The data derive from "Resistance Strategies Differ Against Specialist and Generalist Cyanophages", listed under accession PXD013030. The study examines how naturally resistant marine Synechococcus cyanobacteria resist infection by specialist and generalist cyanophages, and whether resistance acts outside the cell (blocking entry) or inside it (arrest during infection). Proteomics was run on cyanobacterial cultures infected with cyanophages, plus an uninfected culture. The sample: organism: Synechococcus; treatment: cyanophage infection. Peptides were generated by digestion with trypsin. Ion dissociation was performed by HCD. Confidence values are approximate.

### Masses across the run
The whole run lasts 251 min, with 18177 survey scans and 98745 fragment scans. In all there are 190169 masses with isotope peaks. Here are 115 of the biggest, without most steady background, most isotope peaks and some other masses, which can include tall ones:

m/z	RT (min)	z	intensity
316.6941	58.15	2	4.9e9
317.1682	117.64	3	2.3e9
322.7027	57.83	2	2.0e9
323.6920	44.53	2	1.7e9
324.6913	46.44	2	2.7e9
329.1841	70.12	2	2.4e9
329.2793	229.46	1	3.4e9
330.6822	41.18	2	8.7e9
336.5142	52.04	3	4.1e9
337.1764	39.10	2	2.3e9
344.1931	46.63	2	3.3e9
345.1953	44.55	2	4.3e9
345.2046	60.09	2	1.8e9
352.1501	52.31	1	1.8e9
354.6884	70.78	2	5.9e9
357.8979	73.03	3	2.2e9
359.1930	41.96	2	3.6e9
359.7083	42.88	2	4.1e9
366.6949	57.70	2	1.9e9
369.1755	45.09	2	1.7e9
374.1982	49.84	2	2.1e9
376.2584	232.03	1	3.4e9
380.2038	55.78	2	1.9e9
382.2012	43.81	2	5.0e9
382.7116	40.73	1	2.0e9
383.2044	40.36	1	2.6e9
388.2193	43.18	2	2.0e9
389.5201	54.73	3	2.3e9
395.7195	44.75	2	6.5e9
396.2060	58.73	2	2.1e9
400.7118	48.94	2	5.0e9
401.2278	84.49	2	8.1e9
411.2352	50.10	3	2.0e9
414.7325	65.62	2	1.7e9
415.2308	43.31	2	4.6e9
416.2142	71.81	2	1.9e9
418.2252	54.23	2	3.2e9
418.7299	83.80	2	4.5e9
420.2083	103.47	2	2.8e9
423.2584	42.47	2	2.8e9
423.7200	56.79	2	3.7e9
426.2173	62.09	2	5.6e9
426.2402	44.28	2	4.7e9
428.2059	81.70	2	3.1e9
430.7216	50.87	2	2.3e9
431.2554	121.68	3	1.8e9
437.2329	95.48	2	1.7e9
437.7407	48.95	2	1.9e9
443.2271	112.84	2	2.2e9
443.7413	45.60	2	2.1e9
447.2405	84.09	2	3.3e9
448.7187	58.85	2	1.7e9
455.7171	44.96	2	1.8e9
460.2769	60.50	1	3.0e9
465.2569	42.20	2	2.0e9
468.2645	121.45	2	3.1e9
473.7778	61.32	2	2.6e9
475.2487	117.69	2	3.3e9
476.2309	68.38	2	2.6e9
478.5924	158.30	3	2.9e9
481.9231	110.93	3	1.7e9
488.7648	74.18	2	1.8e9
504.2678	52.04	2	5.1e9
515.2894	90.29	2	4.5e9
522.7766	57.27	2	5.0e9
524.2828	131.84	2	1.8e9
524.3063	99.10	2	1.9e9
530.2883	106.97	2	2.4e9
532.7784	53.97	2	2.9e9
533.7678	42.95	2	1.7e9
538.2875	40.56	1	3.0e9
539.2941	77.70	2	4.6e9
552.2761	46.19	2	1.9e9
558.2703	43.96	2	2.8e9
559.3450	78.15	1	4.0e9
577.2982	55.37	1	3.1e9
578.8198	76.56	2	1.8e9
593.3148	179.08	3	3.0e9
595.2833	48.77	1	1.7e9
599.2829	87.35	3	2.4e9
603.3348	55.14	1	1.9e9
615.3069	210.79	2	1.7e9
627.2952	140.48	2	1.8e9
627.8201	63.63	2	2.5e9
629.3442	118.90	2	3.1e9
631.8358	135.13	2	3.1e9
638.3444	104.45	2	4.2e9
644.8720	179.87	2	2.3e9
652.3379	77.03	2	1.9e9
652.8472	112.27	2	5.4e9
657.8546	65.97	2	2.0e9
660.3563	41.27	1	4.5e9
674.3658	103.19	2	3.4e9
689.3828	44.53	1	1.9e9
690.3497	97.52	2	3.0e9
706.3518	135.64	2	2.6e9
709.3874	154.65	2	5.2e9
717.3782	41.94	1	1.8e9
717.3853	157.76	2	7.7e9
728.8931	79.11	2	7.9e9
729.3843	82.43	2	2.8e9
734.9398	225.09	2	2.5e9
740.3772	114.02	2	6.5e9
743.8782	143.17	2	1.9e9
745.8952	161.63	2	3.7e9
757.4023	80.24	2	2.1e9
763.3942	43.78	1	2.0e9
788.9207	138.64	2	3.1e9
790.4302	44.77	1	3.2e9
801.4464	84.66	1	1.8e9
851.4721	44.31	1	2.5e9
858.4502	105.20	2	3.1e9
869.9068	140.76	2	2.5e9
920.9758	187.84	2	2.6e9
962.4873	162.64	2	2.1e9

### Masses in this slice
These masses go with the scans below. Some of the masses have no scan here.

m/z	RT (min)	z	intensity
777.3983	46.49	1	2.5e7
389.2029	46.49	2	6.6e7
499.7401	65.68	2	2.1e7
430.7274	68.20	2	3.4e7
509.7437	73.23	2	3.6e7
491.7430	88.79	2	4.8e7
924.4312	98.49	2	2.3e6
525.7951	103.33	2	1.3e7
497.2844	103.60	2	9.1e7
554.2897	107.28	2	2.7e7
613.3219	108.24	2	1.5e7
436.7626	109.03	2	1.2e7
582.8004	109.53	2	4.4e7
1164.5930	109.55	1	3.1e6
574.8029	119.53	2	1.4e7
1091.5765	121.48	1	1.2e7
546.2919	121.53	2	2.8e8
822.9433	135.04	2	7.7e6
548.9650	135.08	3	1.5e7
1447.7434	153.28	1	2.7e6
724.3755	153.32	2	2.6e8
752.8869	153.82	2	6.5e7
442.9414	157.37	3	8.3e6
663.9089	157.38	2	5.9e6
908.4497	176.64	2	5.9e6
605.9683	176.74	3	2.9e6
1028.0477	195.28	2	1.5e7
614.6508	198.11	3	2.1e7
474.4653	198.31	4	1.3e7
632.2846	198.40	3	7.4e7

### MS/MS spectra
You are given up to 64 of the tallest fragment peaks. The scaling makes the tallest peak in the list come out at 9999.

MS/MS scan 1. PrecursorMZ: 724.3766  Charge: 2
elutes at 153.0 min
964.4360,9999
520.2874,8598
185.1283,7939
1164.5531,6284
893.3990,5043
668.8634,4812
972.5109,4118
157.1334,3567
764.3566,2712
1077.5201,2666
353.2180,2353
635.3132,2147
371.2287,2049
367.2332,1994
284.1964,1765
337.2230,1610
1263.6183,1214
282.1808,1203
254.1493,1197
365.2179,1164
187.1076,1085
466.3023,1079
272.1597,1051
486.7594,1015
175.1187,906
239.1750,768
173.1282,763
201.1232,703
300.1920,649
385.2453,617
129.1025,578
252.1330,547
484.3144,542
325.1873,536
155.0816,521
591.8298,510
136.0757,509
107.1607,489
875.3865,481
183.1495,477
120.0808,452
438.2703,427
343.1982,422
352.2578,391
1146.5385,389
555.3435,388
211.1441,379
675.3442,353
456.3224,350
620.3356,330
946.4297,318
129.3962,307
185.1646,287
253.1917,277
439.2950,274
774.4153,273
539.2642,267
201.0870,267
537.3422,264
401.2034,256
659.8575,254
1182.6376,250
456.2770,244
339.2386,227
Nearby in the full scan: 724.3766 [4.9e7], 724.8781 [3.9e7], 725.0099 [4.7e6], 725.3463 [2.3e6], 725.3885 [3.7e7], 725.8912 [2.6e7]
Putative peptide: ALVSLAEEDPTFR
Conf.: very high
Identified fragments:
m/z 175.1187: y1
m/z 520.2874: y4
m/z 635.3132: y5
m/z 764.3566: y6
m/z 893.3990: y7
m/z 964.4360: y8
m/z 1077.5201: y9
m/z 539.2642: y9++
m/z 1164.5531: y10
m/z 1263.6183: y11
m/z 185.1283: b2
m/z 284.1964: b3
m/z 371.2287: b4
m/z 484.3144: b5
m/z 875.3865: y7-H2O
m/z 946.4297: y8-H2O
m/z 1146.5385: y10-H2O
m/z 353.2180: b4-H2O
m/z 466.3023: b5-H2O
m/z 537.3422: b6-H2O
m/z 157.1334: a2
m/z 173.1282: int(SL-CO)
m/z 187.1076: int(VS)
m/z 201.0870: int(AE)
m/z 201.1232: int(SL)
m/z 254.1493: int(SLA-H2O)
m/z 272.1597: int(SLA)
m/z 282.1808: int(LVS-H2O)
m/z 300.1920: int(LVS)
m/z 401.2034: int(SLAE)
m/z 120.0808: imm(F)

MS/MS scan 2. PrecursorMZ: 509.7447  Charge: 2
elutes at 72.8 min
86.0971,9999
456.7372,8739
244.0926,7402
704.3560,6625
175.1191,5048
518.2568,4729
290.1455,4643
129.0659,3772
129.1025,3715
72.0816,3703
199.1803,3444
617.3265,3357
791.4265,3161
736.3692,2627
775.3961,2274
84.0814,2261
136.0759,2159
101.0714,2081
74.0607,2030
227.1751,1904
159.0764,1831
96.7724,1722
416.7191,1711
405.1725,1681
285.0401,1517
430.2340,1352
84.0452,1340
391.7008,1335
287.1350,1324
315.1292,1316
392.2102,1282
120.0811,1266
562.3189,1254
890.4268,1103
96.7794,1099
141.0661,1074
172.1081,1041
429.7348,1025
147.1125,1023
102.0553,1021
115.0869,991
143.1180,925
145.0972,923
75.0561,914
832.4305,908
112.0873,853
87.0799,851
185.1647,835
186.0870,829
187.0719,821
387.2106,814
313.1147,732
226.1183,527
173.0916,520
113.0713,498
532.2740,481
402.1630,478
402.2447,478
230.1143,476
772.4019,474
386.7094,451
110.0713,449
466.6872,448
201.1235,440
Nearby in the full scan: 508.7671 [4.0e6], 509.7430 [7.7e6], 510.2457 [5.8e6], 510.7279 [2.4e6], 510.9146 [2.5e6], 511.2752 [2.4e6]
Putative peptide: AGDASVLDDR
Conf.: very high
Identified fragments:
m/z 175.1191: y1
m/z 290.1455: y2
m/z 405.1725: y3
m/z 518.2568: y4
m/z 617.3265: y5
m/z 704.3560: y6
m/z 775.3961: y7
m/z 890.4268: y8
m/z 129.0659: b2
m/z 244.0926: b3
m/z 315.1292: b4
m/z 402.1630: b5
m/z 101.0714: a2
m/z 287.1350: a4
m/z 141.0661: int(AS-H2O)
m/z 159.0764: int(AS)
m/z 187.0719: int(DA)
m/z 72.0816: imm(V)
m/z 86.0971: imm(L/I)
m/z 112.0873: imm(R-NH3)

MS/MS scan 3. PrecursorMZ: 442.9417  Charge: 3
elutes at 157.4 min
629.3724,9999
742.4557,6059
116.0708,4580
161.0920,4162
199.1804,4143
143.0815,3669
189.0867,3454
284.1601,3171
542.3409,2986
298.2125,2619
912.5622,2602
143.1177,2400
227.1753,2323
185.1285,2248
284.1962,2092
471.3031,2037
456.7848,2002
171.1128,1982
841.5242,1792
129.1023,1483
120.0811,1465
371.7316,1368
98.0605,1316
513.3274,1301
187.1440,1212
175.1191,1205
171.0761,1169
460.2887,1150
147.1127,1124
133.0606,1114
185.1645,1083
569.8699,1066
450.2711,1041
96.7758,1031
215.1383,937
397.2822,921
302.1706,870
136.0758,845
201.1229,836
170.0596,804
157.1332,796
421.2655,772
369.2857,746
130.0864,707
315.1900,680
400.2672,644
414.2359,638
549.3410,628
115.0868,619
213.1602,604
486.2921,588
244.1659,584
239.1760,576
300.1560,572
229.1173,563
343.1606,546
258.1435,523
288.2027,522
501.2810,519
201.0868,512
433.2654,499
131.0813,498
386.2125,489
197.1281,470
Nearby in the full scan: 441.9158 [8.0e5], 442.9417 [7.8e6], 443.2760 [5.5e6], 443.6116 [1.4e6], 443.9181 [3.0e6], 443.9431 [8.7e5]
Putative peptide: STLIAVLSAARPK
Conf.: very high
Identified fragments:
m/z 147.1127: y1
m/z 244.1659: y2
m/z 400.2672: y3
m/z 471.3031: y4
m/z 542.3409: y5
m/z 629.3724: y6
m/z 315.1900: y6++
m/z 742.4557: y7
m/z 371.7316: y7++
m/z 841.5242: y8
m/z 421.2655: y8++
m/z 912.5622: y9
m/z 456.7848: y9++
m/z 513.3274: y10++
m/z 569.8699: y11++
m/z 189.0867: b2
m/z 302.1706: b3
m/z 486.2921: b5
m/z 129.1023: y1-H2O
m/z 130.0864: y1-NH3
m/z 171.0761: b2-H2O
m/z 284.1601: b3-H2O
m/z 161.0920: a2
m/z 115.0868: int(AA-CO)
m/z 143.0815: int(AA)
m/z 143.1177: int(AV-CO)
m/z 157.1332: int(IA-CO)
m/z 171.1128: int(AV)
m/z 185.1285: int(IA)
m/z 185.1645: int(VL-CO)
m/z 187.1440: int(TL-CO)
m/z 197.1281: int(TL-H2O)
m/z 199.1804: int(LI-CO)
m/z 201.1229: int(LS)
m/z 213.1602: int(VL)
m/z 215.1383: int(TL)
m/z 227.1753: int(LI)
m/z 284.1962: int(IAV)
m/z 298.2125: int(LIA)
m/z 386.2125: int(SAAR)
m/z 397.2822: int(LIAV)

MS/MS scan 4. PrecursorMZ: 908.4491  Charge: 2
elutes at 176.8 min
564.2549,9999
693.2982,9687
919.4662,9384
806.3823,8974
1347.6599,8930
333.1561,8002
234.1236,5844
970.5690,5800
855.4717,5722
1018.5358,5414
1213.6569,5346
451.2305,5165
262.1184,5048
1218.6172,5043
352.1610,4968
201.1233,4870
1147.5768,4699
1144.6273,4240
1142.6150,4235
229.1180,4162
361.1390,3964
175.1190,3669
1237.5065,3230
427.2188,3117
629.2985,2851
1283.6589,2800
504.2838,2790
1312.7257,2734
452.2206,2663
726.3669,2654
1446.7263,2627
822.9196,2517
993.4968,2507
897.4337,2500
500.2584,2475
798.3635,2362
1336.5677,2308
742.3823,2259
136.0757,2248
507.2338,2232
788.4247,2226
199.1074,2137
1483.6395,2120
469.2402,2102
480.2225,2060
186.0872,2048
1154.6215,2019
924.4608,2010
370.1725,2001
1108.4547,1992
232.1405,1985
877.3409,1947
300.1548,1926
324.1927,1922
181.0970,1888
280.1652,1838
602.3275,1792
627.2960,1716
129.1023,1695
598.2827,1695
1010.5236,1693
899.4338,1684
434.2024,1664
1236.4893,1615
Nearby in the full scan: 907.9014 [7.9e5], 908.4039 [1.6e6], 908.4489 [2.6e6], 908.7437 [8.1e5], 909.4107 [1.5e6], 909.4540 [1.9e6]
Putative peptide: GNPTVEAEVLLEGGAM[Oxidation]GR
Conf.: very high
Identified fragments:
m/z 175.1190: y1
m/z 232.1405: y2
m/z 507.2338: y5
m/z 564.2549: y6
m/z 693.2982: y7
m/z 806.3823: y8
m/z 919.4662: y9
m/z 1018.5358: y10
m/z 1147.5768: y11
m/z 1218.6172: y12
m/z 1347.6599: y13
m/z 1446.7263: y14
m/z 822.9196: y16++
m/z 370.1725: b4
m/z 469.2402: b5
m/z 598.2827: b6
m/z 798.3635: b8
m/z 897.4337: b9
m/z 1010.5236: b10
m/z 500.2584: y6-CH4SO
m/z 629.2985: y7-CH4SO
m/z 742.3823: y8-CH4SO
m/z 855.4717: y9-CH4SO
m/z 1154.6215: y12-CH4SO
m/z 1283.6589: y13-CH4SO
m/z 352.1610: b4-H2O
m/z 451.2305: b5-H2O
m/z 993.4968: b10-NH3
m/z 181.0970: int(PT-H2O)
m/z 186.0872: int(GGA)
m/z 199.1074: int(PT)
m/z 201.1233: int(TV)
m/z 229.1180: int(VE)
m/z 300.1548: int(VEA)
m/z 427.2188: int(PTVE)
m/z 627.2960: int(PTVEAE)

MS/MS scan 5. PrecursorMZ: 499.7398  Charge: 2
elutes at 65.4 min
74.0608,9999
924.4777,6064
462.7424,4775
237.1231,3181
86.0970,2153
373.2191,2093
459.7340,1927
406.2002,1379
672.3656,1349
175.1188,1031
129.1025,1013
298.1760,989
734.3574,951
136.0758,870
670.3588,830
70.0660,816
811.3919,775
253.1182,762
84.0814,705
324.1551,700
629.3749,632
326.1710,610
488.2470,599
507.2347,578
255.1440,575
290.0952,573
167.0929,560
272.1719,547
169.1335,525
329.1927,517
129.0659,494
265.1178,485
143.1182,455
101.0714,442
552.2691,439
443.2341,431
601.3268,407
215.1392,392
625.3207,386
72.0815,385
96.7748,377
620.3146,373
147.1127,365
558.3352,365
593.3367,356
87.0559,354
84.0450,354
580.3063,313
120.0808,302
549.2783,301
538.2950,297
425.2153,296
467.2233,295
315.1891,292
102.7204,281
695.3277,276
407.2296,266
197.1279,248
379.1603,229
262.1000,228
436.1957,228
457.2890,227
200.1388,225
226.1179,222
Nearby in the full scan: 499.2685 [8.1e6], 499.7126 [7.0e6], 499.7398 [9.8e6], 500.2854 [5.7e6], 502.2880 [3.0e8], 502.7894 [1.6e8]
Putative peptide: TYNLAM[Oxidation]NR
Conf.: very high
Identified fragments:
m/z 175.1188: y1
m/z 436.1957: y3
m/z 507.2347: y4
m/z 620.3146: y5
m/z 734.3574: y6
m/z 265.1178: b2
m/z 379.1603: b3
m/z 443.2341: y4-CH4SO
m/z 670.3588: y6-CH4SO
m/z 74.0608: a1
m/z 237.1231: a2
m/z 86.0970: imm(L/I)
m/z 87.0559: imm(N)
m/z 136.0758: imm(Y)

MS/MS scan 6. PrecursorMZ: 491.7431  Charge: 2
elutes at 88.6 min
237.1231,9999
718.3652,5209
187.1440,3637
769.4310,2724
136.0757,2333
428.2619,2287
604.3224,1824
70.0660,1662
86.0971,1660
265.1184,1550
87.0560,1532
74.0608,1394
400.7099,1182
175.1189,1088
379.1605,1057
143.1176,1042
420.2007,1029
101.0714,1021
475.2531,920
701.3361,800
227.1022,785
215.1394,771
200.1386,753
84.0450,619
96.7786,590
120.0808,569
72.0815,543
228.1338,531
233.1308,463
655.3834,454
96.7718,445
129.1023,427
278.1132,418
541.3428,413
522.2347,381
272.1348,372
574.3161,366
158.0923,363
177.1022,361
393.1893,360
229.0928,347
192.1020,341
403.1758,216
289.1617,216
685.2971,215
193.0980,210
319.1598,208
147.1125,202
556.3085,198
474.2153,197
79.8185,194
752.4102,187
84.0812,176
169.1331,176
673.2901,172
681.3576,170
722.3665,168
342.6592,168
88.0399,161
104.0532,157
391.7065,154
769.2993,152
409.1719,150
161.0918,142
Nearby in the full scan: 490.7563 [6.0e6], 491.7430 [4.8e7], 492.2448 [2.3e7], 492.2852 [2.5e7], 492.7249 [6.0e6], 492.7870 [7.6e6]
Compared with scan 5, this peptide measures about 15.99 Da lighter. The peaks in common include scan 5's b2, b3 and y1. Shifted by that mass: scan 5's y3 to 420.2007, y5 to 604.3224, y6 to 718.3652.
Putative peptide: TYNLAMNR
Conf.: high
Identified fragments:
m/z 175.1189: y1
m/z 289.1617: y2
m/z 420.2007: y3
m/z 604.3224: y5
m/z 718.3652: y6
m/z 265.1184: b2
m/z 379.1605: b3
m/z 158.0923: y1-NH3
m/z 272.1348: y2-NH3
m/z 403.1758: y3-NH3
m/z 474.2153: y4-NH3
m/z 701.3361: y6-NH3
m/z 74.0608: a1
m/z 237.1231: a2
m/z 200.1386: int(NL-CO)
m/z 228.1338: int(NL)
m/z 278.1132: int(YN)
m/z 86.0971: imm(L/I)
m/z 87.0560: imm(N)
m/z 104.0532: imm(M)
m/z 136.0757: imm(Y)

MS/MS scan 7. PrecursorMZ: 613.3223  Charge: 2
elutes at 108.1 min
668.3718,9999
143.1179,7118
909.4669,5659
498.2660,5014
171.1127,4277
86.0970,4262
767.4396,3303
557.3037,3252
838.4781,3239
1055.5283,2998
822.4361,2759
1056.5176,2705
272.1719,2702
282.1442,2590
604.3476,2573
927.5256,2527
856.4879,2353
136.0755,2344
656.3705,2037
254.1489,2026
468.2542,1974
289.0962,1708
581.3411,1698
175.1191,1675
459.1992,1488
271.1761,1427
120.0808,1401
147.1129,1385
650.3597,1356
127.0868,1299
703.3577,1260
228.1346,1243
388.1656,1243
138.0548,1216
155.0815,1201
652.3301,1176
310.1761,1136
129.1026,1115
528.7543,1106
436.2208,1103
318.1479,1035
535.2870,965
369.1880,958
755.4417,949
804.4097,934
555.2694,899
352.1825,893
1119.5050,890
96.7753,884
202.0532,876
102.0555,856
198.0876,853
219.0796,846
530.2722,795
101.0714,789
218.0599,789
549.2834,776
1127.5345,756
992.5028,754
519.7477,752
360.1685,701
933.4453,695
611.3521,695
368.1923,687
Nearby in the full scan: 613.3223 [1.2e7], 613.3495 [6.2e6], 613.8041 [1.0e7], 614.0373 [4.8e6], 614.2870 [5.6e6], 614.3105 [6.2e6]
Putative peptide: AVGC[Carbamidomethyl]AVGLPEPR
Conf.: very high
Identified fragments:
m/z 175.1191: y1
m/z 272.1719: y2
m/z 498.2660: y4
m/z 611.3521: y5
m/z 668.3718: y6
m/z 767.4396: y7
m/z 838.4781: y8
m/z 1055.5283: y10
m/z 171.1127: b2
m/z 228.1346: b3
m/z 388.1656: b4
m/z 459.1992: b5
m/z 650.3597: y6-H2O
m/z 143.1179: a2
m/z 360.1685: a4
m/z 218.0599: int(GC[Carbamidomethyl])
m/z 289.0962: int(GC[Carbamidomethyl]A)
m/z 86.0970: imm(L/I)
m/z 102.0555: imm(E)
Another precursor seems to contribute: VAM[Oxidation]SGLNDLYK (2+, m/z 613.81): y1 147.1129, y2 310.1761, b3 318.1479, y5 652.3301, y7 822.4361, y8 909.4669, y10 1127.5345

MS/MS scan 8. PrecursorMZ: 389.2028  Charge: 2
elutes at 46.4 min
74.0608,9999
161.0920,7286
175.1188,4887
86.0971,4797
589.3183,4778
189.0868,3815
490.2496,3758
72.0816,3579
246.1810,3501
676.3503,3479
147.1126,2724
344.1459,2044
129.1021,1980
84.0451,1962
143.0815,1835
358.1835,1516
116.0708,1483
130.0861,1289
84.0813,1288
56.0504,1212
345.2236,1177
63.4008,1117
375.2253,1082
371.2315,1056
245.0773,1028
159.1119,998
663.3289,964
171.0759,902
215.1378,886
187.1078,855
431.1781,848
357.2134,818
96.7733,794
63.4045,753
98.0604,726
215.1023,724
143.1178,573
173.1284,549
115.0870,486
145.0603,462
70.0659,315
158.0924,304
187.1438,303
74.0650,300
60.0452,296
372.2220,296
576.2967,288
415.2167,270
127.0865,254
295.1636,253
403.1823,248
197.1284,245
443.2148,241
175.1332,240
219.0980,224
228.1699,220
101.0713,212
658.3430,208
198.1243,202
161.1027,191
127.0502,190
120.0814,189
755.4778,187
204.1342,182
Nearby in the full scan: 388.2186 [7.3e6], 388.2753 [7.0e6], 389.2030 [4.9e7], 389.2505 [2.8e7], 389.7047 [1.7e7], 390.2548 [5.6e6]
Putative peptide: TSVDEVK
Conf.: very high
Identified fragments:
m/z 147.1126: y1
m/z 246.1810: y2
m/z 375.2253: y3
m/z 490.2496: y4
m/z 589.3183: y5
m/z 295.1636: y5++
m/z 676.3503: y6
m/z 189.0868: b2
m/z 403.1823: b4
m/z 129.1021: y1-H2O
m/z 130.0861: y1-NH3
m/z 228.1699: y2-H2O
m/z 357.2134: y3-H2O
m/z 658.3430: y6-H2O
m/z 171.0759: b2-H2O
m/z 74.0608: a1
m/z 161.0920: a2
m/z 159.1119: int(SV-CO)
m/z 187.1078: int(SV)
m/z 215.1023: int(VD)
m/z 245.0773: int(DE)
m/z 344.1459: int(VDE)
m/z 431.1781: int(SVDE)
m/z 443.2148: int(VDEV)
m/z 60.0452: imm(S)
m/z 72.0816: imm(V)
m/z 84.0451: imm(E-H2O)
m/z 84.0813: imm(K-NH3)

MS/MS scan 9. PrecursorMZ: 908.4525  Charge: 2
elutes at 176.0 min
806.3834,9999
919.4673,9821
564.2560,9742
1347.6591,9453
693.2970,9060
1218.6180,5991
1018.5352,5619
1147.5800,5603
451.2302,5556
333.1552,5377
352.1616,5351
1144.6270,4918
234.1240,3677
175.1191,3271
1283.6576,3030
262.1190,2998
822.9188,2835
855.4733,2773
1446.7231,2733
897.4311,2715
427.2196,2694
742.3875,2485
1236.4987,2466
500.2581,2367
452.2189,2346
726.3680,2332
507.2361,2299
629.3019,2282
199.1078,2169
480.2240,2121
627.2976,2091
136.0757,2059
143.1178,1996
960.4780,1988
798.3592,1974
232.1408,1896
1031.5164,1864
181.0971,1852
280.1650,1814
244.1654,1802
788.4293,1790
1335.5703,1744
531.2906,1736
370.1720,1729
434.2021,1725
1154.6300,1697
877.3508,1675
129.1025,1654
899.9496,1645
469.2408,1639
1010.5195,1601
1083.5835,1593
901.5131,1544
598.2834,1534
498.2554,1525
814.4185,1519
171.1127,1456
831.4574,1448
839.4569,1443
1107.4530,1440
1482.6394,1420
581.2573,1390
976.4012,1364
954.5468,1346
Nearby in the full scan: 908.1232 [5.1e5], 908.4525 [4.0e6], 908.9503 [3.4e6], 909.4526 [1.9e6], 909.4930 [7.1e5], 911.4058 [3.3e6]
Same precursor as scan 4. Recurring here: scan 4's y8, y9, y10, y11, y12, y13, y14 and y16++.
Putative peptide: GNPTVEAEVLLEGGAM[Oxidation]GR
Conf.: very high
Identified fragments:
m/z 175.1191: y1
m/z 232.1408: y2
m/z 507.2361: y5
m/z 564.2560: y6
m/z 693.2970: y7
m/z 806.3834: y8
m/z 919.4673: y9
m/z 1018.5352: y10
m/z 1147.5800: y11
m/z 1218.6180: y12
m/z 1347.6591: y13
m/z 1446.7231: y14
m/z 822.9188: y16++
m/z 370.1720: b4
m/z 469.2408: b5
m/z 598.2834: b6
m/z 798.3592: b8
m/z 897.4311: b9
m/z 1010.5195: b10
m/z 500.2581: y6-CH4SO
m/z 629.3019: y7-CH4SO
m/z 742.3875: y8-CH4SO
m/z 855.4733: y9-CH4SO
m/z 1083.5835: y11-CH4SO
m/z 1283.6576: y13-CH4SO
m/z 352.1616: b4-H2O
m/z 451.2302: b5-H2O
m/z 452.2189: b5-NH3
m/z 581.2573: b6-NH3
m/z 171.1127: int(PT-CO)
m/z 181.0971: int(PT-H2O)
m/z 199.1078: int(PT)
m/z 427.2196: int(PTVE)
m/z 498.2554: int(PTVEA)
m/z 627.2976: int(PTVEAE)

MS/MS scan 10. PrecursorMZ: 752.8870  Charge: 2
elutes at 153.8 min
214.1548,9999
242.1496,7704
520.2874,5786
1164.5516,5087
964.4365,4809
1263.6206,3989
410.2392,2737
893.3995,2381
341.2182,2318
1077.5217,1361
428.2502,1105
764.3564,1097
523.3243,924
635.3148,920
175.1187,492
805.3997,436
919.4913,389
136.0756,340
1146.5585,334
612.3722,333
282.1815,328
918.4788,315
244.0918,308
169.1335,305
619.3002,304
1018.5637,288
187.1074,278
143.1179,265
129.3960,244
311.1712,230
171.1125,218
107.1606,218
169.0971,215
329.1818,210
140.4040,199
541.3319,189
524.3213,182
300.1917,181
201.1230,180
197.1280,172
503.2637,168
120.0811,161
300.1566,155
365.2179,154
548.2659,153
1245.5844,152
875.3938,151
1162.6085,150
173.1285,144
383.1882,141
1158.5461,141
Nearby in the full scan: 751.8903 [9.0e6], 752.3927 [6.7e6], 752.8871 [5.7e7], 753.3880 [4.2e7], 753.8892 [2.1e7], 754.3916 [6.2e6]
Compared with scan 1, this peptide measures about 57.02 Da heavier. The peaks in common include scan 1's y4, y5, y6, y7, y8, y9, y10 and y11. Shifted by that mass: scan 1's b2 to 242.1496, b3 to 341.2182, b4 to 428.2502, b5 to 541.3319.
Putative peptide: [Carbamidomethyl]-ALVSLAEEDPTFR
Conf.: moderate
Identified fragments:
m/z 175.1187: y1
m/z 520.2874: y4
m/z 635.3148: y5
m/z 764.3564: y6
m/z 893.3995: y7
m/z 964.4365: y8
m/z 1077.5217: y9
m/z 1164.5516: y10
m/z 1263.6206: y11
m/z 242.1496: b2
m/z 341.2182: b3
m/z 428.2502: b4
m/z 541.3319: b5
m/z 612.3722: b6
m/z 503.2637: y4-NH3
m/z 875.3938: y7-H2O
m/z 410.2392: b4-H2O
m/z 523.3243: b5-H2O
m/z 214.1548: a2
m/z 169.0971: int(VS-H2O)
m/z 173.1285: int(SL-CO)
m/z 187.1074: int(VS)
m/z 201.1230: int(SL)
m/z 282.1815: int(LVS-H2O)
m/z 300.1917: int(LVS)
m/z 120.0811: imm(F)

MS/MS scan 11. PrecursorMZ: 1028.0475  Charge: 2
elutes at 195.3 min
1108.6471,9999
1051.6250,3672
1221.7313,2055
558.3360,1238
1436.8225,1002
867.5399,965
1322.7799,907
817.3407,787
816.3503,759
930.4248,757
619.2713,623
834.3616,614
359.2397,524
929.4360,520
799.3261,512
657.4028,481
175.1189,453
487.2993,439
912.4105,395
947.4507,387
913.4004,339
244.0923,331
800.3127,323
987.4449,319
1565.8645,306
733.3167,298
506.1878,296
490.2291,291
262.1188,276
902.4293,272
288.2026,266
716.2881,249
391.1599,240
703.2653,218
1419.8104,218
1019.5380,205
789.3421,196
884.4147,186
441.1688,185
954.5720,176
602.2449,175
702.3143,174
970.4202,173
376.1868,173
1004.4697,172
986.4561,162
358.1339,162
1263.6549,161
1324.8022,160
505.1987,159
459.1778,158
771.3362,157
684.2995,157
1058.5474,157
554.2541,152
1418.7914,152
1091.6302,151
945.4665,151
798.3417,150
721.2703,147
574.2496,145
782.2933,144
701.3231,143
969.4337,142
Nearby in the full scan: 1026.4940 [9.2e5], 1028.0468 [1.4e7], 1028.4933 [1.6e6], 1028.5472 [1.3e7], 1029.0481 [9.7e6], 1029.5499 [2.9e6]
Putative peptide: LDFNENTIGPSPLVAQALR
Conf.: very high
Identified fragments:
m/z 175.1189: y1
m/z 288.2026: y2
m/z 359.2397: y3
m/z 487.2993: y4
m/z 558.3360: y5
m/z 657.4028: y6
m/z 867.5399: y8
m/z 954.5720: y9
m/z 1051.6250: y10
m/z 1108.6471: y11
m/z 1221.7313: y12
m/z 1322.7799: y13
m/z 1436.8225: y14
m/z 1565.8645: y15
m/z 376.1868: b3
m/z 490.2291: b4
m/z 619.2713: b5
m/z 733.3167: b6
m/z 834.3616: b7
m/z 947.4507: b8
m/z 1004.4697: b9
m/z 1091.6302: y11-NH3
m/z 602.2449: b5-NH3
m/z 716.2881: b6-NH3
m/z 816.3503: b7-H2O
m/z 817.3407: b7-NH3
m/z 929.4360: b8-H2O
m/z 930.4248: b8-NH3
m/z 986.4561: b9-H2O
m/z 987.4449: b9-NH3
m/z 1019.5380: p-NH3++
m/z 244.0923: int(NE)
m/z 262.1188: int(FN)
m/z 358.1339: int(NEN)
m/z 391.1599: int(FNE)
m/z 506.1878: int(DFNE)

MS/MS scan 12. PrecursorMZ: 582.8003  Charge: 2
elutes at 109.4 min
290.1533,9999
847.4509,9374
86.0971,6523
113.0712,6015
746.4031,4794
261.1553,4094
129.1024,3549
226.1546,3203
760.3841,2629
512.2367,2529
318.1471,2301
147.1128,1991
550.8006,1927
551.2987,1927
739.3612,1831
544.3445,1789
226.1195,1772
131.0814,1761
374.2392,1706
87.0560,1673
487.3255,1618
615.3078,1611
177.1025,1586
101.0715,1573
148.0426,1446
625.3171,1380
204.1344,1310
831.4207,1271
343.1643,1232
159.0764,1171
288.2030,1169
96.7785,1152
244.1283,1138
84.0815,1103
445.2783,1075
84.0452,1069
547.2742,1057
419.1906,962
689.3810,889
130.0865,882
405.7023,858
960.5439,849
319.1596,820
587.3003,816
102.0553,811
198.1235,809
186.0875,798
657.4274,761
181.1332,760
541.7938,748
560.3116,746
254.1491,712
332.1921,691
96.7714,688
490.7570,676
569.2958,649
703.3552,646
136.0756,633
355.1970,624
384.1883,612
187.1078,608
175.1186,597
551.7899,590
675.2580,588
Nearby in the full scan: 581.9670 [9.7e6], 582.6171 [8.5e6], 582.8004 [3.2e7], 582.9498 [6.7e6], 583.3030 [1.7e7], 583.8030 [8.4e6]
Putative peptide: [Carbamidomethyl]-M[Oxidation]LTGSDLLNK
Conf.: high
Identified fragments:
m/z 147.1128: y1
m/z 261.1553: y2
m/z 374.2392: y3
m/z 487.3255: y4
m/z 689.3810: y6
m/z 746.4031: y7
m/z 847.4509: y8
m/z 960.5439: y9
m/z 318.1471: b2
m/z 419.1906: b3
m/z 129.1024: y1-H2O
m/z 130.0865: y1-NH3
m/z 244.1283: y2-NH3
m/z 254.1491: b2-CH4SO
m/z 355.1970: b3-CH4SO
m/z 290.1533: a2
m/z 550.8006: p-CH4SO++
m/z 131.0814: int(TG-CO)
m/z 159.0764: int(TG)
m/z 84.0815: imm(K-NH3)
m/z 86.0971: imm(L/I)
m/z 87.0560: imm(N)
m/z 551.2987: p-CH4SO++ M+1

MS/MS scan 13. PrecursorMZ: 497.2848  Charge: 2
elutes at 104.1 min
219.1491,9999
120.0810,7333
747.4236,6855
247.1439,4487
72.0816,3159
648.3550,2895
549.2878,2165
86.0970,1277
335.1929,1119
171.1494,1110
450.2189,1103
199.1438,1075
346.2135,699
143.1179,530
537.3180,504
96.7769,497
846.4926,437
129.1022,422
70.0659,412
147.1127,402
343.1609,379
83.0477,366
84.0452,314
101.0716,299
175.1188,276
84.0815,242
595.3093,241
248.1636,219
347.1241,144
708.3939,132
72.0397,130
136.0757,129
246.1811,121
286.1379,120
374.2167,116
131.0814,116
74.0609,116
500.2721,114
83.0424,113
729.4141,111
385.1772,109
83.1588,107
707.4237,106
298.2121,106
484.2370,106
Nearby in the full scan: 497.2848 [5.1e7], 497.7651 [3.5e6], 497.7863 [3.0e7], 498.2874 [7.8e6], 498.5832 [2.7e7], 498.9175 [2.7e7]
Putative peptide: FVVVVDSTK
Conf.: very high
Identified fragments:
m/z 147.1127: y1
m/z 248.1636: y2
m/z 335.1929: y3
m/z 450.2189: y4
m/z 549.2878: y5
m/z 648.3550: y6
m/z 747.4236: y7
m/z 374.2167: y7++
m/z 846.4926: y8
m/z 247.1439: b2
m/z 346.2135: b3
m/z 129.1022: y1-H2O
m/z 729.4141: y7-H2O
m/z 219.1491: a2
m/z 171.1494: int(VV-CO)
m/z 199.1438: int(VV)
m/z 298.2121: int(VVV)
m/z 72.0816: imm(V)
m/z 74.0609: imm(T)
m/z 84.0815: imm(K-NH3)
m/z 120.0810: imm(F)

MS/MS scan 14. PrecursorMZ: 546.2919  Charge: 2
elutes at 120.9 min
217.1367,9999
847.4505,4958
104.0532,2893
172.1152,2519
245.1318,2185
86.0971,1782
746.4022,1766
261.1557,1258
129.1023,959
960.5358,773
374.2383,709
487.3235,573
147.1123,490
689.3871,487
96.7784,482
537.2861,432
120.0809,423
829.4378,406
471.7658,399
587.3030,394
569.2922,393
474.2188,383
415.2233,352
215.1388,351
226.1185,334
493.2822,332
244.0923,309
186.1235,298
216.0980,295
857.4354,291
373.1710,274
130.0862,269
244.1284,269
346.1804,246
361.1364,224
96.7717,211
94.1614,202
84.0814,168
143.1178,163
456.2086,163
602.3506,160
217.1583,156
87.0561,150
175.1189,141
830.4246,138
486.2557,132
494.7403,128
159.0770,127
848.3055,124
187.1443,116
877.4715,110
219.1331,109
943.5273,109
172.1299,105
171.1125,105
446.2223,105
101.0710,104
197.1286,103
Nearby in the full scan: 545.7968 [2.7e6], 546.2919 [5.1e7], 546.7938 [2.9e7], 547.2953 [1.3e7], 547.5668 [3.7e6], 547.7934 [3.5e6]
Compared with scan 12, the neutral mass is about 73.02 Da lighter. Recurring here: that scan's y1, y2, y3, y4, y6, y7, y8 and y9. Shifted by that mass: that scan's b2 to 245.1318, b3 to 346.1804.
Putative peptide: MLTGSDLLNK
Conf.: very high
Identified fragments:
m/z 147.1123: y1
m/z 261.1557: y2
m/z 374.2383: y3
m/z 487.3235: y4
m/z 602.3506: y5
m/z 689.3871: y6
m/z 746.4022: y7
m/z 847.4505: y8
m/z 960.5358: y9
m/z 245.1318: b2
m/z 346.1804: b3
m/z 129.1023: y1-H2O
m/z 130.0862: y1-NH3
m/z 244.1284: y2-NH3
m/z 829.4378: y8-H2O
m/z 830.4246: y8-NH3
m/z 415.2233: y8-H2O++
m/z 471.7658: y9-H2O++
m/z 217.1367: a2
m/z 537.2861: p-H2O++
m/z 159.0770: int(TG)
m/z 187.1443: int(LT-CO)
m/z 197.1286: int(LT-H2O)
m/z 215.1388: int(LT)
m/z 361.1364: int(TGSD)
m/z 373.1710: int(GSDL)
m/z 84.0814: imm(K-NH3)
m/z 86.0971: imm(L/I)
m/z 87.0561: imm(N)
m/z 104.0532: imm(M)

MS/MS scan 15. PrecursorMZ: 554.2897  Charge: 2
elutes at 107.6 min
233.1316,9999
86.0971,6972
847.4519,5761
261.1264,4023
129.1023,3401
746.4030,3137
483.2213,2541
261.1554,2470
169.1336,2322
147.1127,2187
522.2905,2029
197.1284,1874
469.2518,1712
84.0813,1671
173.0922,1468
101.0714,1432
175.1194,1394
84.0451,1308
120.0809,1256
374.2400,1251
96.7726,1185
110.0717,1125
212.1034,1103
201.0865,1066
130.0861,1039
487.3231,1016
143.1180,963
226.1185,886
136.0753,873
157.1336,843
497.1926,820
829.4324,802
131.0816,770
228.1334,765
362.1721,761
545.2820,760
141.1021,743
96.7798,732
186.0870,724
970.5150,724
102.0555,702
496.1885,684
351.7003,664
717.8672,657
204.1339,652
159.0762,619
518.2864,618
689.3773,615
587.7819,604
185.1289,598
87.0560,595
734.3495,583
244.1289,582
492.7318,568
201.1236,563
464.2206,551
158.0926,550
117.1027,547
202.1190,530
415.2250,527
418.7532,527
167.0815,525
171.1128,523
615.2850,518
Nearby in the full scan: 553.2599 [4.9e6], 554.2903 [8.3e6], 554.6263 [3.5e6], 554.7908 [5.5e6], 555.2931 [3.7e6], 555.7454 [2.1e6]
Compared with scan 12, the neutral mass is about 57.02 Da lighter. Recurring here: scan 12's y1, y2, y3, y4, y6, y7 and y8. Moved by the same mass: scan 12's b2 to 261.1264, b3 to 362.1721.
Putative peptide: M[Oxidation]LTGSDLLNK
Conf.: very high
Identified fragments:
m/z 147.1127: y1
m/z 261.1554: y2
m/z 374.2400: y3
m/z 487.3231: y4
m/z 689.3773: y6
m/z 746.4030: y7
m/z 847.4519: y8
m/z 261.1264: b2
m/z 362.1721: b3
m/z 129.1023: y1-H2O
m/z 130.0861: y1-NH3
m/z 244.1289: y2-NH3
m/z 829.4324: y8-H2O
m/z 415.2250: y8-H2O++
m/z 197.1284: b2-CH4SO
m/z 233.1316: a2
m/z 522.2905: p-CH4SO++
m/z 545.2820: p-H2O++
m/z 131.0816: int(TG-CO)
m/z 159.0762: int(TG)
m/z 228.1334: int(LN)
m/z 84.0813: imm(K-NH3)
m/z 86.0971: imm(L/I)
m/z 87.0560: imm(N)

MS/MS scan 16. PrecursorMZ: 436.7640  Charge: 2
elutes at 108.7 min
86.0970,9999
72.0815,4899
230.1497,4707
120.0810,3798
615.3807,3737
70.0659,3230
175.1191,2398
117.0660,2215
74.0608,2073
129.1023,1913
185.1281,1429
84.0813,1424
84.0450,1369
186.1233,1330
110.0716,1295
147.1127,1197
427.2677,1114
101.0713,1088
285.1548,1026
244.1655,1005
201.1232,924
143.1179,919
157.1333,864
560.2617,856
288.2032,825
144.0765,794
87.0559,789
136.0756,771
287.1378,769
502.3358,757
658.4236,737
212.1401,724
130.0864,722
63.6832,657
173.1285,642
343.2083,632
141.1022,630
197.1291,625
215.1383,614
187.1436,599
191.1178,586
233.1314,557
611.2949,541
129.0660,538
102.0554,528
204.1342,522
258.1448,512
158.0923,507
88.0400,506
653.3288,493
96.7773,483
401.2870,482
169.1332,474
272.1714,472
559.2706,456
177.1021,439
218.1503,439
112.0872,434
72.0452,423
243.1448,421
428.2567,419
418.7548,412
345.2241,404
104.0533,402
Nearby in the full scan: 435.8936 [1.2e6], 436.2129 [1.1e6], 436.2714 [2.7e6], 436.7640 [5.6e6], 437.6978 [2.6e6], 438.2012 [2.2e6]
Putative peptide: [Carbamidomethyl]-SLGINLAK
Conf.: low
Identified fragments:
m/z 147.1127: y1
m/z 218.1503: y2
m/z 615.3807: y6
m/z 258.1448: b2
m/z 129.1023: y1-H2O
m/z 130.0864: y1-NH3
m/z 201.1232: y2-NH3
m/z 427.2677: y4-H2O
m/z 117.0660: a1
m/z 230.1497: a2
m/z 285.1548: int(GIN)
m/z 84.0813: imm(K-NH3)
m/z 86.0970: imm(L/I)
m/z 87.0559: imm(N)

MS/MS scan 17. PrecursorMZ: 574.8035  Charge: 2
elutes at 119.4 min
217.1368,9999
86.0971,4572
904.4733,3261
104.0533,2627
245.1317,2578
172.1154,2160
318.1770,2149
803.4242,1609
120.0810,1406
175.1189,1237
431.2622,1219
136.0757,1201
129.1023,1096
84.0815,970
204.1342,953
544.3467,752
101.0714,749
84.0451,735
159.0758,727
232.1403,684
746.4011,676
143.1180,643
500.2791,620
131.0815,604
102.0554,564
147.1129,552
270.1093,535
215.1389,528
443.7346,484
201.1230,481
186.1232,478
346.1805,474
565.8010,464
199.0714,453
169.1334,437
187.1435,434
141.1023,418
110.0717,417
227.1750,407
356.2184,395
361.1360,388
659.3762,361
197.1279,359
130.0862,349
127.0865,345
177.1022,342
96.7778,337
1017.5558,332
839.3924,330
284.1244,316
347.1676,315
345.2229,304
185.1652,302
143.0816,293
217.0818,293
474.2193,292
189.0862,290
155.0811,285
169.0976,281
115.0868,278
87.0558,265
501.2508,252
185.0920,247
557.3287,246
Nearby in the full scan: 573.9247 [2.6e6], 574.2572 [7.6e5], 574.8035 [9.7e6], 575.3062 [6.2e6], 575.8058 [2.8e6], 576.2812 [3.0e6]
Putative peptide: none found

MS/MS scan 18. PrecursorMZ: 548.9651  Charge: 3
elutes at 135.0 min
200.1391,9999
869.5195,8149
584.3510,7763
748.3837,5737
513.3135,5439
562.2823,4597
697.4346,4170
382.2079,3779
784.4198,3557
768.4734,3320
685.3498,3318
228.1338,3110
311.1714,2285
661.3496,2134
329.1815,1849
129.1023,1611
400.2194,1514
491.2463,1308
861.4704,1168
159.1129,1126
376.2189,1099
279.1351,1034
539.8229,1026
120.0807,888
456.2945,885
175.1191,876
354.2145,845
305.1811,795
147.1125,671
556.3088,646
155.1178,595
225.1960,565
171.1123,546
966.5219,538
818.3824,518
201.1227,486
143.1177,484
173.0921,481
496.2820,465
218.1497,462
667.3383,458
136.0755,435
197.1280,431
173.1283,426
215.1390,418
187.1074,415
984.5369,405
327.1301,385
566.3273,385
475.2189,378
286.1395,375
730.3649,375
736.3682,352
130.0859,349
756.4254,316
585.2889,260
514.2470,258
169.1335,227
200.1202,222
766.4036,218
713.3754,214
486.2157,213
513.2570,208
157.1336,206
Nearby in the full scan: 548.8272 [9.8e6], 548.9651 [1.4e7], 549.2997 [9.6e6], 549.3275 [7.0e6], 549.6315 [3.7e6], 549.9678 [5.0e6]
Putative peptide: AKADGLEVLSVADASAK
Conf.: very high
Identified fragments:
m/z 147.1125: y1
m/z 218.1497: y2
m/z 305.1811: y3
m/z 376.2189: y4
m/z 491.2463: y5
m/z 562.2823: y6
m/z 661.3496: y7
m/z 748.3837: y8
m/z 861.4704: y9
m/z 200.1391: b2
m/z 556.3088: b6
m/z 685.3498: b7
m/z 784.4198: b8
m/z 984.5369: b10
m/z 129.1023: y1-H2O
m/z 130.0859: y1-NH3
m/z 201.1227: y2-NH3
m/z 667.3383: b7-H2O
m/z 766.4036: b8-H2O
m/z 966.5219: b10-H2O
m/z 756.4254: a8
m/z 286.1395: int(DGL)

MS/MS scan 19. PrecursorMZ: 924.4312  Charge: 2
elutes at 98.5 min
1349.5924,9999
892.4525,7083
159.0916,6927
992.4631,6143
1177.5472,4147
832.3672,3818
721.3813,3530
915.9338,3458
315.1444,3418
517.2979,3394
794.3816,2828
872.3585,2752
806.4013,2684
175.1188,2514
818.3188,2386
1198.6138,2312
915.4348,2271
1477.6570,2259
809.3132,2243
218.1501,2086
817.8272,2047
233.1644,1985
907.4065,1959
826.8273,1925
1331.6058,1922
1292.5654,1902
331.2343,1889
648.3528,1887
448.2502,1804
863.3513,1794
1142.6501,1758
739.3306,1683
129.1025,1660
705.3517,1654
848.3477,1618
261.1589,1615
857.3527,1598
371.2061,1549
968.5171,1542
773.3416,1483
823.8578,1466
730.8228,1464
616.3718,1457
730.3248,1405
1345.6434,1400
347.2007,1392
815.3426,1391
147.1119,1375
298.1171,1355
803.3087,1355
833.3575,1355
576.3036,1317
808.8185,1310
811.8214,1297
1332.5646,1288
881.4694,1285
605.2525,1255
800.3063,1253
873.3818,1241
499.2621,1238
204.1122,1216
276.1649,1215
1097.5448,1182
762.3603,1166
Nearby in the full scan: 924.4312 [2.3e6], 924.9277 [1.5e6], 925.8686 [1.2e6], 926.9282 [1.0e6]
Putative peptide: LAWQGDGQGETEQTATR
Conf.: very high
Identified fragments:
m/z 175.1188: y1
m/z 276.1649: y2
m/z 347.2007: y3
m/z 448.2502: y4
m/z 576.3036: y5
m/z 705.3517: y6
m/z 806.4013: y7
m/z 992.4631: y9
m/z 1177.5472: y11
m/z 1292.5654: y12
m/z 1349.5924: y13
m/z 1477.6570: y14
m/z 739.3306: y14++
m/z 832.3672: y15++
m/z 371.2061: b3
m/z 499.2621: b4
m/z 1332.5646: y13-NH3
m/z 730.3248: y14-H2O++
m/z 730.8228: y14-NH3++
m/z 823.8578: y15-NH3++
m/z 915.4348: p-H2O++
m/z 315.1444: int(WQ)
m/z 159.0916: imm(W)
m/z 915.9338: p-H2O++ M+1
Another precursor seems to contribute: IFNQM[Oxidation]TESHQVGELAK (2+, m/z 924.45): y1 147.1119, y2 218.1501, b2 261.1589, y3 331.2343, y5 517.2979, y9 968.5171, b11 1331.6058, y12 1345.6434

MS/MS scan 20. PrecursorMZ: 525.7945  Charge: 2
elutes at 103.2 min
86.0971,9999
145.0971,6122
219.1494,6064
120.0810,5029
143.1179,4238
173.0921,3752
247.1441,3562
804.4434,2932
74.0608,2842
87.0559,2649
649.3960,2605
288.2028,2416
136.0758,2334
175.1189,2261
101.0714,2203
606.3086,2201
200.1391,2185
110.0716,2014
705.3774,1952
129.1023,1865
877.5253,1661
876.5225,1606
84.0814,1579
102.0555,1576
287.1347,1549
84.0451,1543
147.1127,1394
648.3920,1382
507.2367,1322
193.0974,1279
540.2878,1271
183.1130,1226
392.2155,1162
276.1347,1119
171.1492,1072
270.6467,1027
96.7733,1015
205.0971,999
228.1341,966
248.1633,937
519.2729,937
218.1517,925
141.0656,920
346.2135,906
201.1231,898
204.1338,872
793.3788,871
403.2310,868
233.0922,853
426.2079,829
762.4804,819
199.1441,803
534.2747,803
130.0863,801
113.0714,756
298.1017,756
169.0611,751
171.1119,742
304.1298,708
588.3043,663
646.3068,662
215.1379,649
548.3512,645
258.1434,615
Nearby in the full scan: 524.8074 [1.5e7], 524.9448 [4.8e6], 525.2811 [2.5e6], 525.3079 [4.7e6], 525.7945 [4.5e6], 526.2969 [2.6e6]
Against scan 13, the neutral mass is about 57.02 Da heavier. The peaks in common include scan 13's b2, b3, y1 and y2. Shifted by that mass: scan 13's y4 to 507.2367, y5 to 606.3086, y6 to 705.3774, y7 to 804.4434.
Putative peptide: FVVVVD[Carbamidomethyl]STK
Conf.: low
Identified fragments:
m/z 147.1127: y1
m/z 248.1633: y2
m/z 507.2367: y4
m/z 606.3086: y5
m/z 705.3774: y6
m/z 804.4434: y7
m/z 247.1441: b2
m/z 346.2135: b3
m/z 129.1023: y1-H2O
m/z 130.0863: y1-NH3
m/z 588.3043: y5-H2O
m/z 219.1494: a2
m/z 74.0608: imm(T)
m/z 84.0814: imm(K-NH3)
m/z 120.0810: imm(F)

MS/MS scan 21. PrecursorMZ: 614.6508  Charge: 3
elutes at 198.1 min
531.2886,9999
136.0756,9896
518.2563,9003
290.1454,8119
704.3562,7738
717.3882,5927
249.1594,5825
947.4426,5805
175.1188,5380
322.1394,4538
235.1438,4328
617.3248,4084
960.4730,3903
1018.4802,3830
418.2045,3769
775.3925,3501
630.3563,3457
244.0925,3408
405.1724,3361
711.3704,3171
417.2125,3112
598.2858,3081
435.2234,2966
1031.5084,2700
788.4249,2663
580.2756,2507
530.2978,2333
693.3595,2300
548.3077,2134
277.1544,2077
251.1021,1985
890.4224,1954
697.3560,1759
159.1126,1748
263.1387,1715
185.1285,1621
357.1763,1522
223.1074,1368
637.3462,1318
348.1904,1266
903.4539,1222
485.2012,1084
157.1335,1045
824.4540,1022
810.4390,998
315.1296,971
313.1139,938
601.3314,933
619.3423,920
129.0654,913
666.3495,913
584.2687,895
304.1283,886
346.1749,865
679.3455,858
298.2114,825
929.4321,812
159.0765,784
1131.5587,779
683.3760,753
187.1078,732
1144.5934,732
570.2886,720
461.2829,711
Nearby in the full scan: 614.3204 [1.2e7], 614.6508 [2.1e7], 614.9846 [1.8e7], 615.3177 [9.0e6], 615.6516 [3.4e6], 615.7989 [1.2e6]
Relative to scan 2, the neutral mass is about 823.46 Da heavier. Recurring here: scan 2's y1, y2, y3, y4, y5, y6, y7 and y8.
Putative peptide: YISYALLAGDASVLDDR
Conf.: high
Identified fragments:
m/z 175.1188: y1
m/z 290.1454: y2
m/z 405.1724: y3
m/z 518.2563: y4
m/z 617.3248: y5
m/z 704.3562: y6
m/z 775.3925: y7
m/z 890.4224: y8
m/z 947.4426: y9
m/z 1018.4802: y10
m/z 1131.5587: y11
m/z 277.1544: b2
m/z 598.2858: b5
m/z 711.3704: b6
m/z 824.4540: b7
m/z 929.4321: y9-H2O
m/z 346.1749: b3-H2O
m/z 580.2756: b5-H2O
m/z 693.3595: b6-H2O
m/z 249.1594: a2
m/z 570.2886: a5
m/z 683.3760: a6
m/z 129.0654: int(AG)
m/z 157.1335: int(AL-CO)
m/z 159.0765: int(AS)
m/z 159.1126: int(SV-CO)
m/z 185.1285: int(AL)
m/z 187.1078: int(SV)
m/z 223.1074: int(SY-CO)
m/z 244.0925: int(AGD)
m/z 251.1021: int(SY)
m/z 298.2114: int(ALL)
m/z 304.1283: int(SYA-H2O)
m/z 315.1296: int(AGDA)
m/z 322.1394: int(SYA)
m/z 348.1904: int(YAL)
m/z 357.1763: int(LAGD)
m/z 435.2234: int(ISYA)
m/z 136.0756: imm(Y)

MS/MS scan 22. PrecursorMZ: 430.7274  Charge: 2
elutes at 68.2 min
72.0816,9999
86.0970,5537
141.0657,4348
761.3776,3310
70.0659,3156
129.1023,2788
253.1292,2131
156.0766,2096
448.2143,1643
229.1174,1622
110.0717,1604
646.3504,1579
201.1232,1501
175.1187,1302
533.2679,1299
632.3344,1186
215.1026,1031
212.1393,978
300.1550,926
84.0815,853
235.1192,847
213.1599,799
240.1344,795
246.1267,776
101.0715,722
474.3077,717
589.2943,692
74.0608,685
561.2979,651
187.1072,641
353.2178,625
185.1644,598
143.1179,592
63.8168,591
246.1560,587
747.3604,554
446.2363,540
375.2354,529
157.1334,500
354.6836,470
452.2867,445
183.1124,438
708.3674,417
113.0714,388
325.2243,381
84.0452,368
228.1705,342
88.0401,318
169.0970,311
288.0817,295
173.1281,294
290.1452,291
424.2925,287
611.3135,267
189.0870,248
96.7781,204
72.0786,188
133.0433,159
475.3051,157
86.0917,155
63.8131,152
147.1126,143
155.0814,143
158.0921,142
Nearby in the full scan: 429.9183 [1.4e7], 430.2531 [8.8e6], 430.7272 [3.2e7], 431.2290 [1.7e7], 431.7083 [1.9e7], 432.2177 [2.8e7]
Putative peptide: LDALGTDR
Conf.: very high
Identified fragments:
m/z 175.1187: y1
m/z 290.1452: y2
m/z 448.2143: y4
m/z 561.2979: y5
m/z 632.3344: y6
m/z 747.3604: y7
m/z 229.1174: b2
m/z 300.1550: b3
m/z 158.0921: y1-NH3
m/z 201.1232: a2
m/z 74.0608: imm(T)
m/z 86.0970: imm(L/I)
m/z 88.0401: imm(D)

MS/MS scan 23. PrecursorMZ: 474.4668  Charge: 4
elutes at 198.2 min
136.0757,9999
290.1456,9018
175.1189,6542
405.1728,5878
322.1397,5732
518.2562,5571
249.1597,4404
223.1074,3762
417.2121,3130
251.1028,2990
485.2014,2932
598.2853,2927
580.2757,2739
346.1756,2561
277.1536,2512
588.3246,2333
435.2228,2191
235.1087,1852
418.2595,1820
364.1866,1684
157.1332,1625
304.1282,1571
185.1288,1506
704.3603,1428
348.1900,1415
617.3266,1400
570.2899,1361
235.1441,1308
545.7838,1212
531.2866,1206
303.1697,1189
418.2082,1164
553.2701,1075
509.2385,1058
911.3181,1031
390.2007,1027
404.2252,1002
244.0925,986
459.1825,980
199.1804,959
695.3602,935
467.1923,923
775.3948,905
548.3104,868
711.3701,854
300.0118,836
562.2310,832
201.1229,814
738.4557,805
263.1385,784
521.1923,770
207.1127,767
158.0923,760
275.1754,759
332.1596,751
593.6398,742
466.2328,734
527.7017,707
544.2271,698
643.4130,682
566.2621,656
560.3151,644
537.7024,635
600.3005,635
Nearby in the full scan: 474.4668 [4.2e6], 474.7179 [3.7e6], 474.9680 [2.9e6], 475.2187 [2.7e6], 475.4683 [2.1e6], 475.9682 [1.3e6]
Relative to scan 21, the neutral mass is about 52.91 Da heavier. Recurring here: scan 21's b6, y1, y2, y3, y4, y5, y6 and y7.
Putative peptide: YISYALLAGDASVLDDR and an iron(III) ion in place of three protons (+52.911 Da), position not fixed by the fragments
Conf.: high
Identified fragments:
m/z 175.1189: y1
m/z 290.1456: y2
m/z 405.1728: y3
m/z 518.2562: y4
m/z 617.3266: y5
m/z 704.3603: y6
m/z 775.3948: y7
m/z 277.1536: b2
m/z 364.1866: b3
m/z 598.2853: b5
m/z 711.3701: b6
m/z 158.0923: y1-NH3
m/z 600.3005: y5-NH3
m/z 346.1756: b3-H2O
m/z 509.2385: b4-H2O
m/z 580.2757: b5-H2O
m/z 249.1597: a2
m/z 570.2899: a5
m/z 157.1332: int(AL-CO)
m/z 185.1288: int(AL)
m/z 201.1229: int(IS)
m/z 207.1127: int(YA-CO)
m/z 223.1074: int(SY-CO)
m/z 235.1087: int(YA)
m/z 251.1028: int(SY)
m/z 304.1282: int(SYA-H2O)
m/z 322.1397: int(SYA)
m/z 348.1900: int(YAL)
m/z 435.2228: int(ISYA)
m/z 136.0757: imm(Y)

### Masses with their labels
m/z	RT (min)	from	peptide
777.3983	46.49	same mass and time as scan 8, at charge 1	TSVDEVK
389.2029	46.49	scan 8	TSVDEVK
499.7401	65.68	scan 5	TYNLAM[Oxidation]NR
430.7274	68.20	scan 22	LDALGTDR
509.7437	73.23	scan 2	AGDASVLDDR
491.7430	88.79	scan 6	TYNLAMNR
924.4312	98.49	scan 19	LAWQGDGQGETEQTATR
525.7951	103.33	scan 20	FVVVVD[Carbamidomethyl]STK (uncertain)
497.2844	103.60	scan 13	FVVVVDSTK
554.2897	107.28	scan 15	M[Oxidation]LTGSDLLNK
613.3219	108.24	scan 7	AVGC[Carbamidomethyl]AVGLPEPR
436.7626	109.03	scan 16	[Carbamidomethyl]-SLGINLAK (only a guess)
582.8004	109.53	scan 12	[Carbamidomethyl]-M[Oxidation]LTGSDLLNK
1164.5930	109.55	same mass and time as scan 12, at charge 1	[Carbamidomethyl]-M[Oxidation]LTGSDLLNK
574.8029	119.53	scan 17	unassigned
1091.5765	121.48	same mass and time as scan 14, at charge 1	MLTGSDLLNK
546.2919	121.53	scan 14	MLTGSDLLNK
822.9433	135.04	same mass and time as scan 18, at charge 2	AKADGLEVLSVADASAK
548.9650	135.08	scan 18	AKADGLEVLSVADASAK
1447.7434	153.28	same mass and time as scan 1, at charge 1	ALVSLAEEDPTFR
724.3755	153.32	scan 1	ALVSLAEEDPTFR
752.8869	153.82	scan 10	[Carbamidomethyl]-ALVSLAEEDPTFR (uncertain)
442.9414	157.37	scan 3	STLIAVLSAARPK
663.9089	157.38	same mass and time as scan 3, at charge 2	STLIAVLSAARPK
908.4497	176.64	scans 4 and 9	GNPTVEAEVLLEGGAM[Oxidation]GR
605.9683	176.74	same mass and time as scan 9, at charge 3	GNPTVEAEVLLEGGAM[Oxidation]GR
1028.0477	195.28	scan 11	LDFNENTIGPSPLVAQALR
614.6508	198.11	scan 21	YISYALLAGDASVLDDR
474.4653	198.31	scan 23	YISYALLAGDASVLDDR plus an iron(III) ion in place of three protons (+52.911 Da), site not determined
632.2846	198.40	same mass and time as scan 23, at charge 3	YISYALLAGDASVLDDR with an iron(III) ion in place of three protons (+52.911 Da) (unlocalised)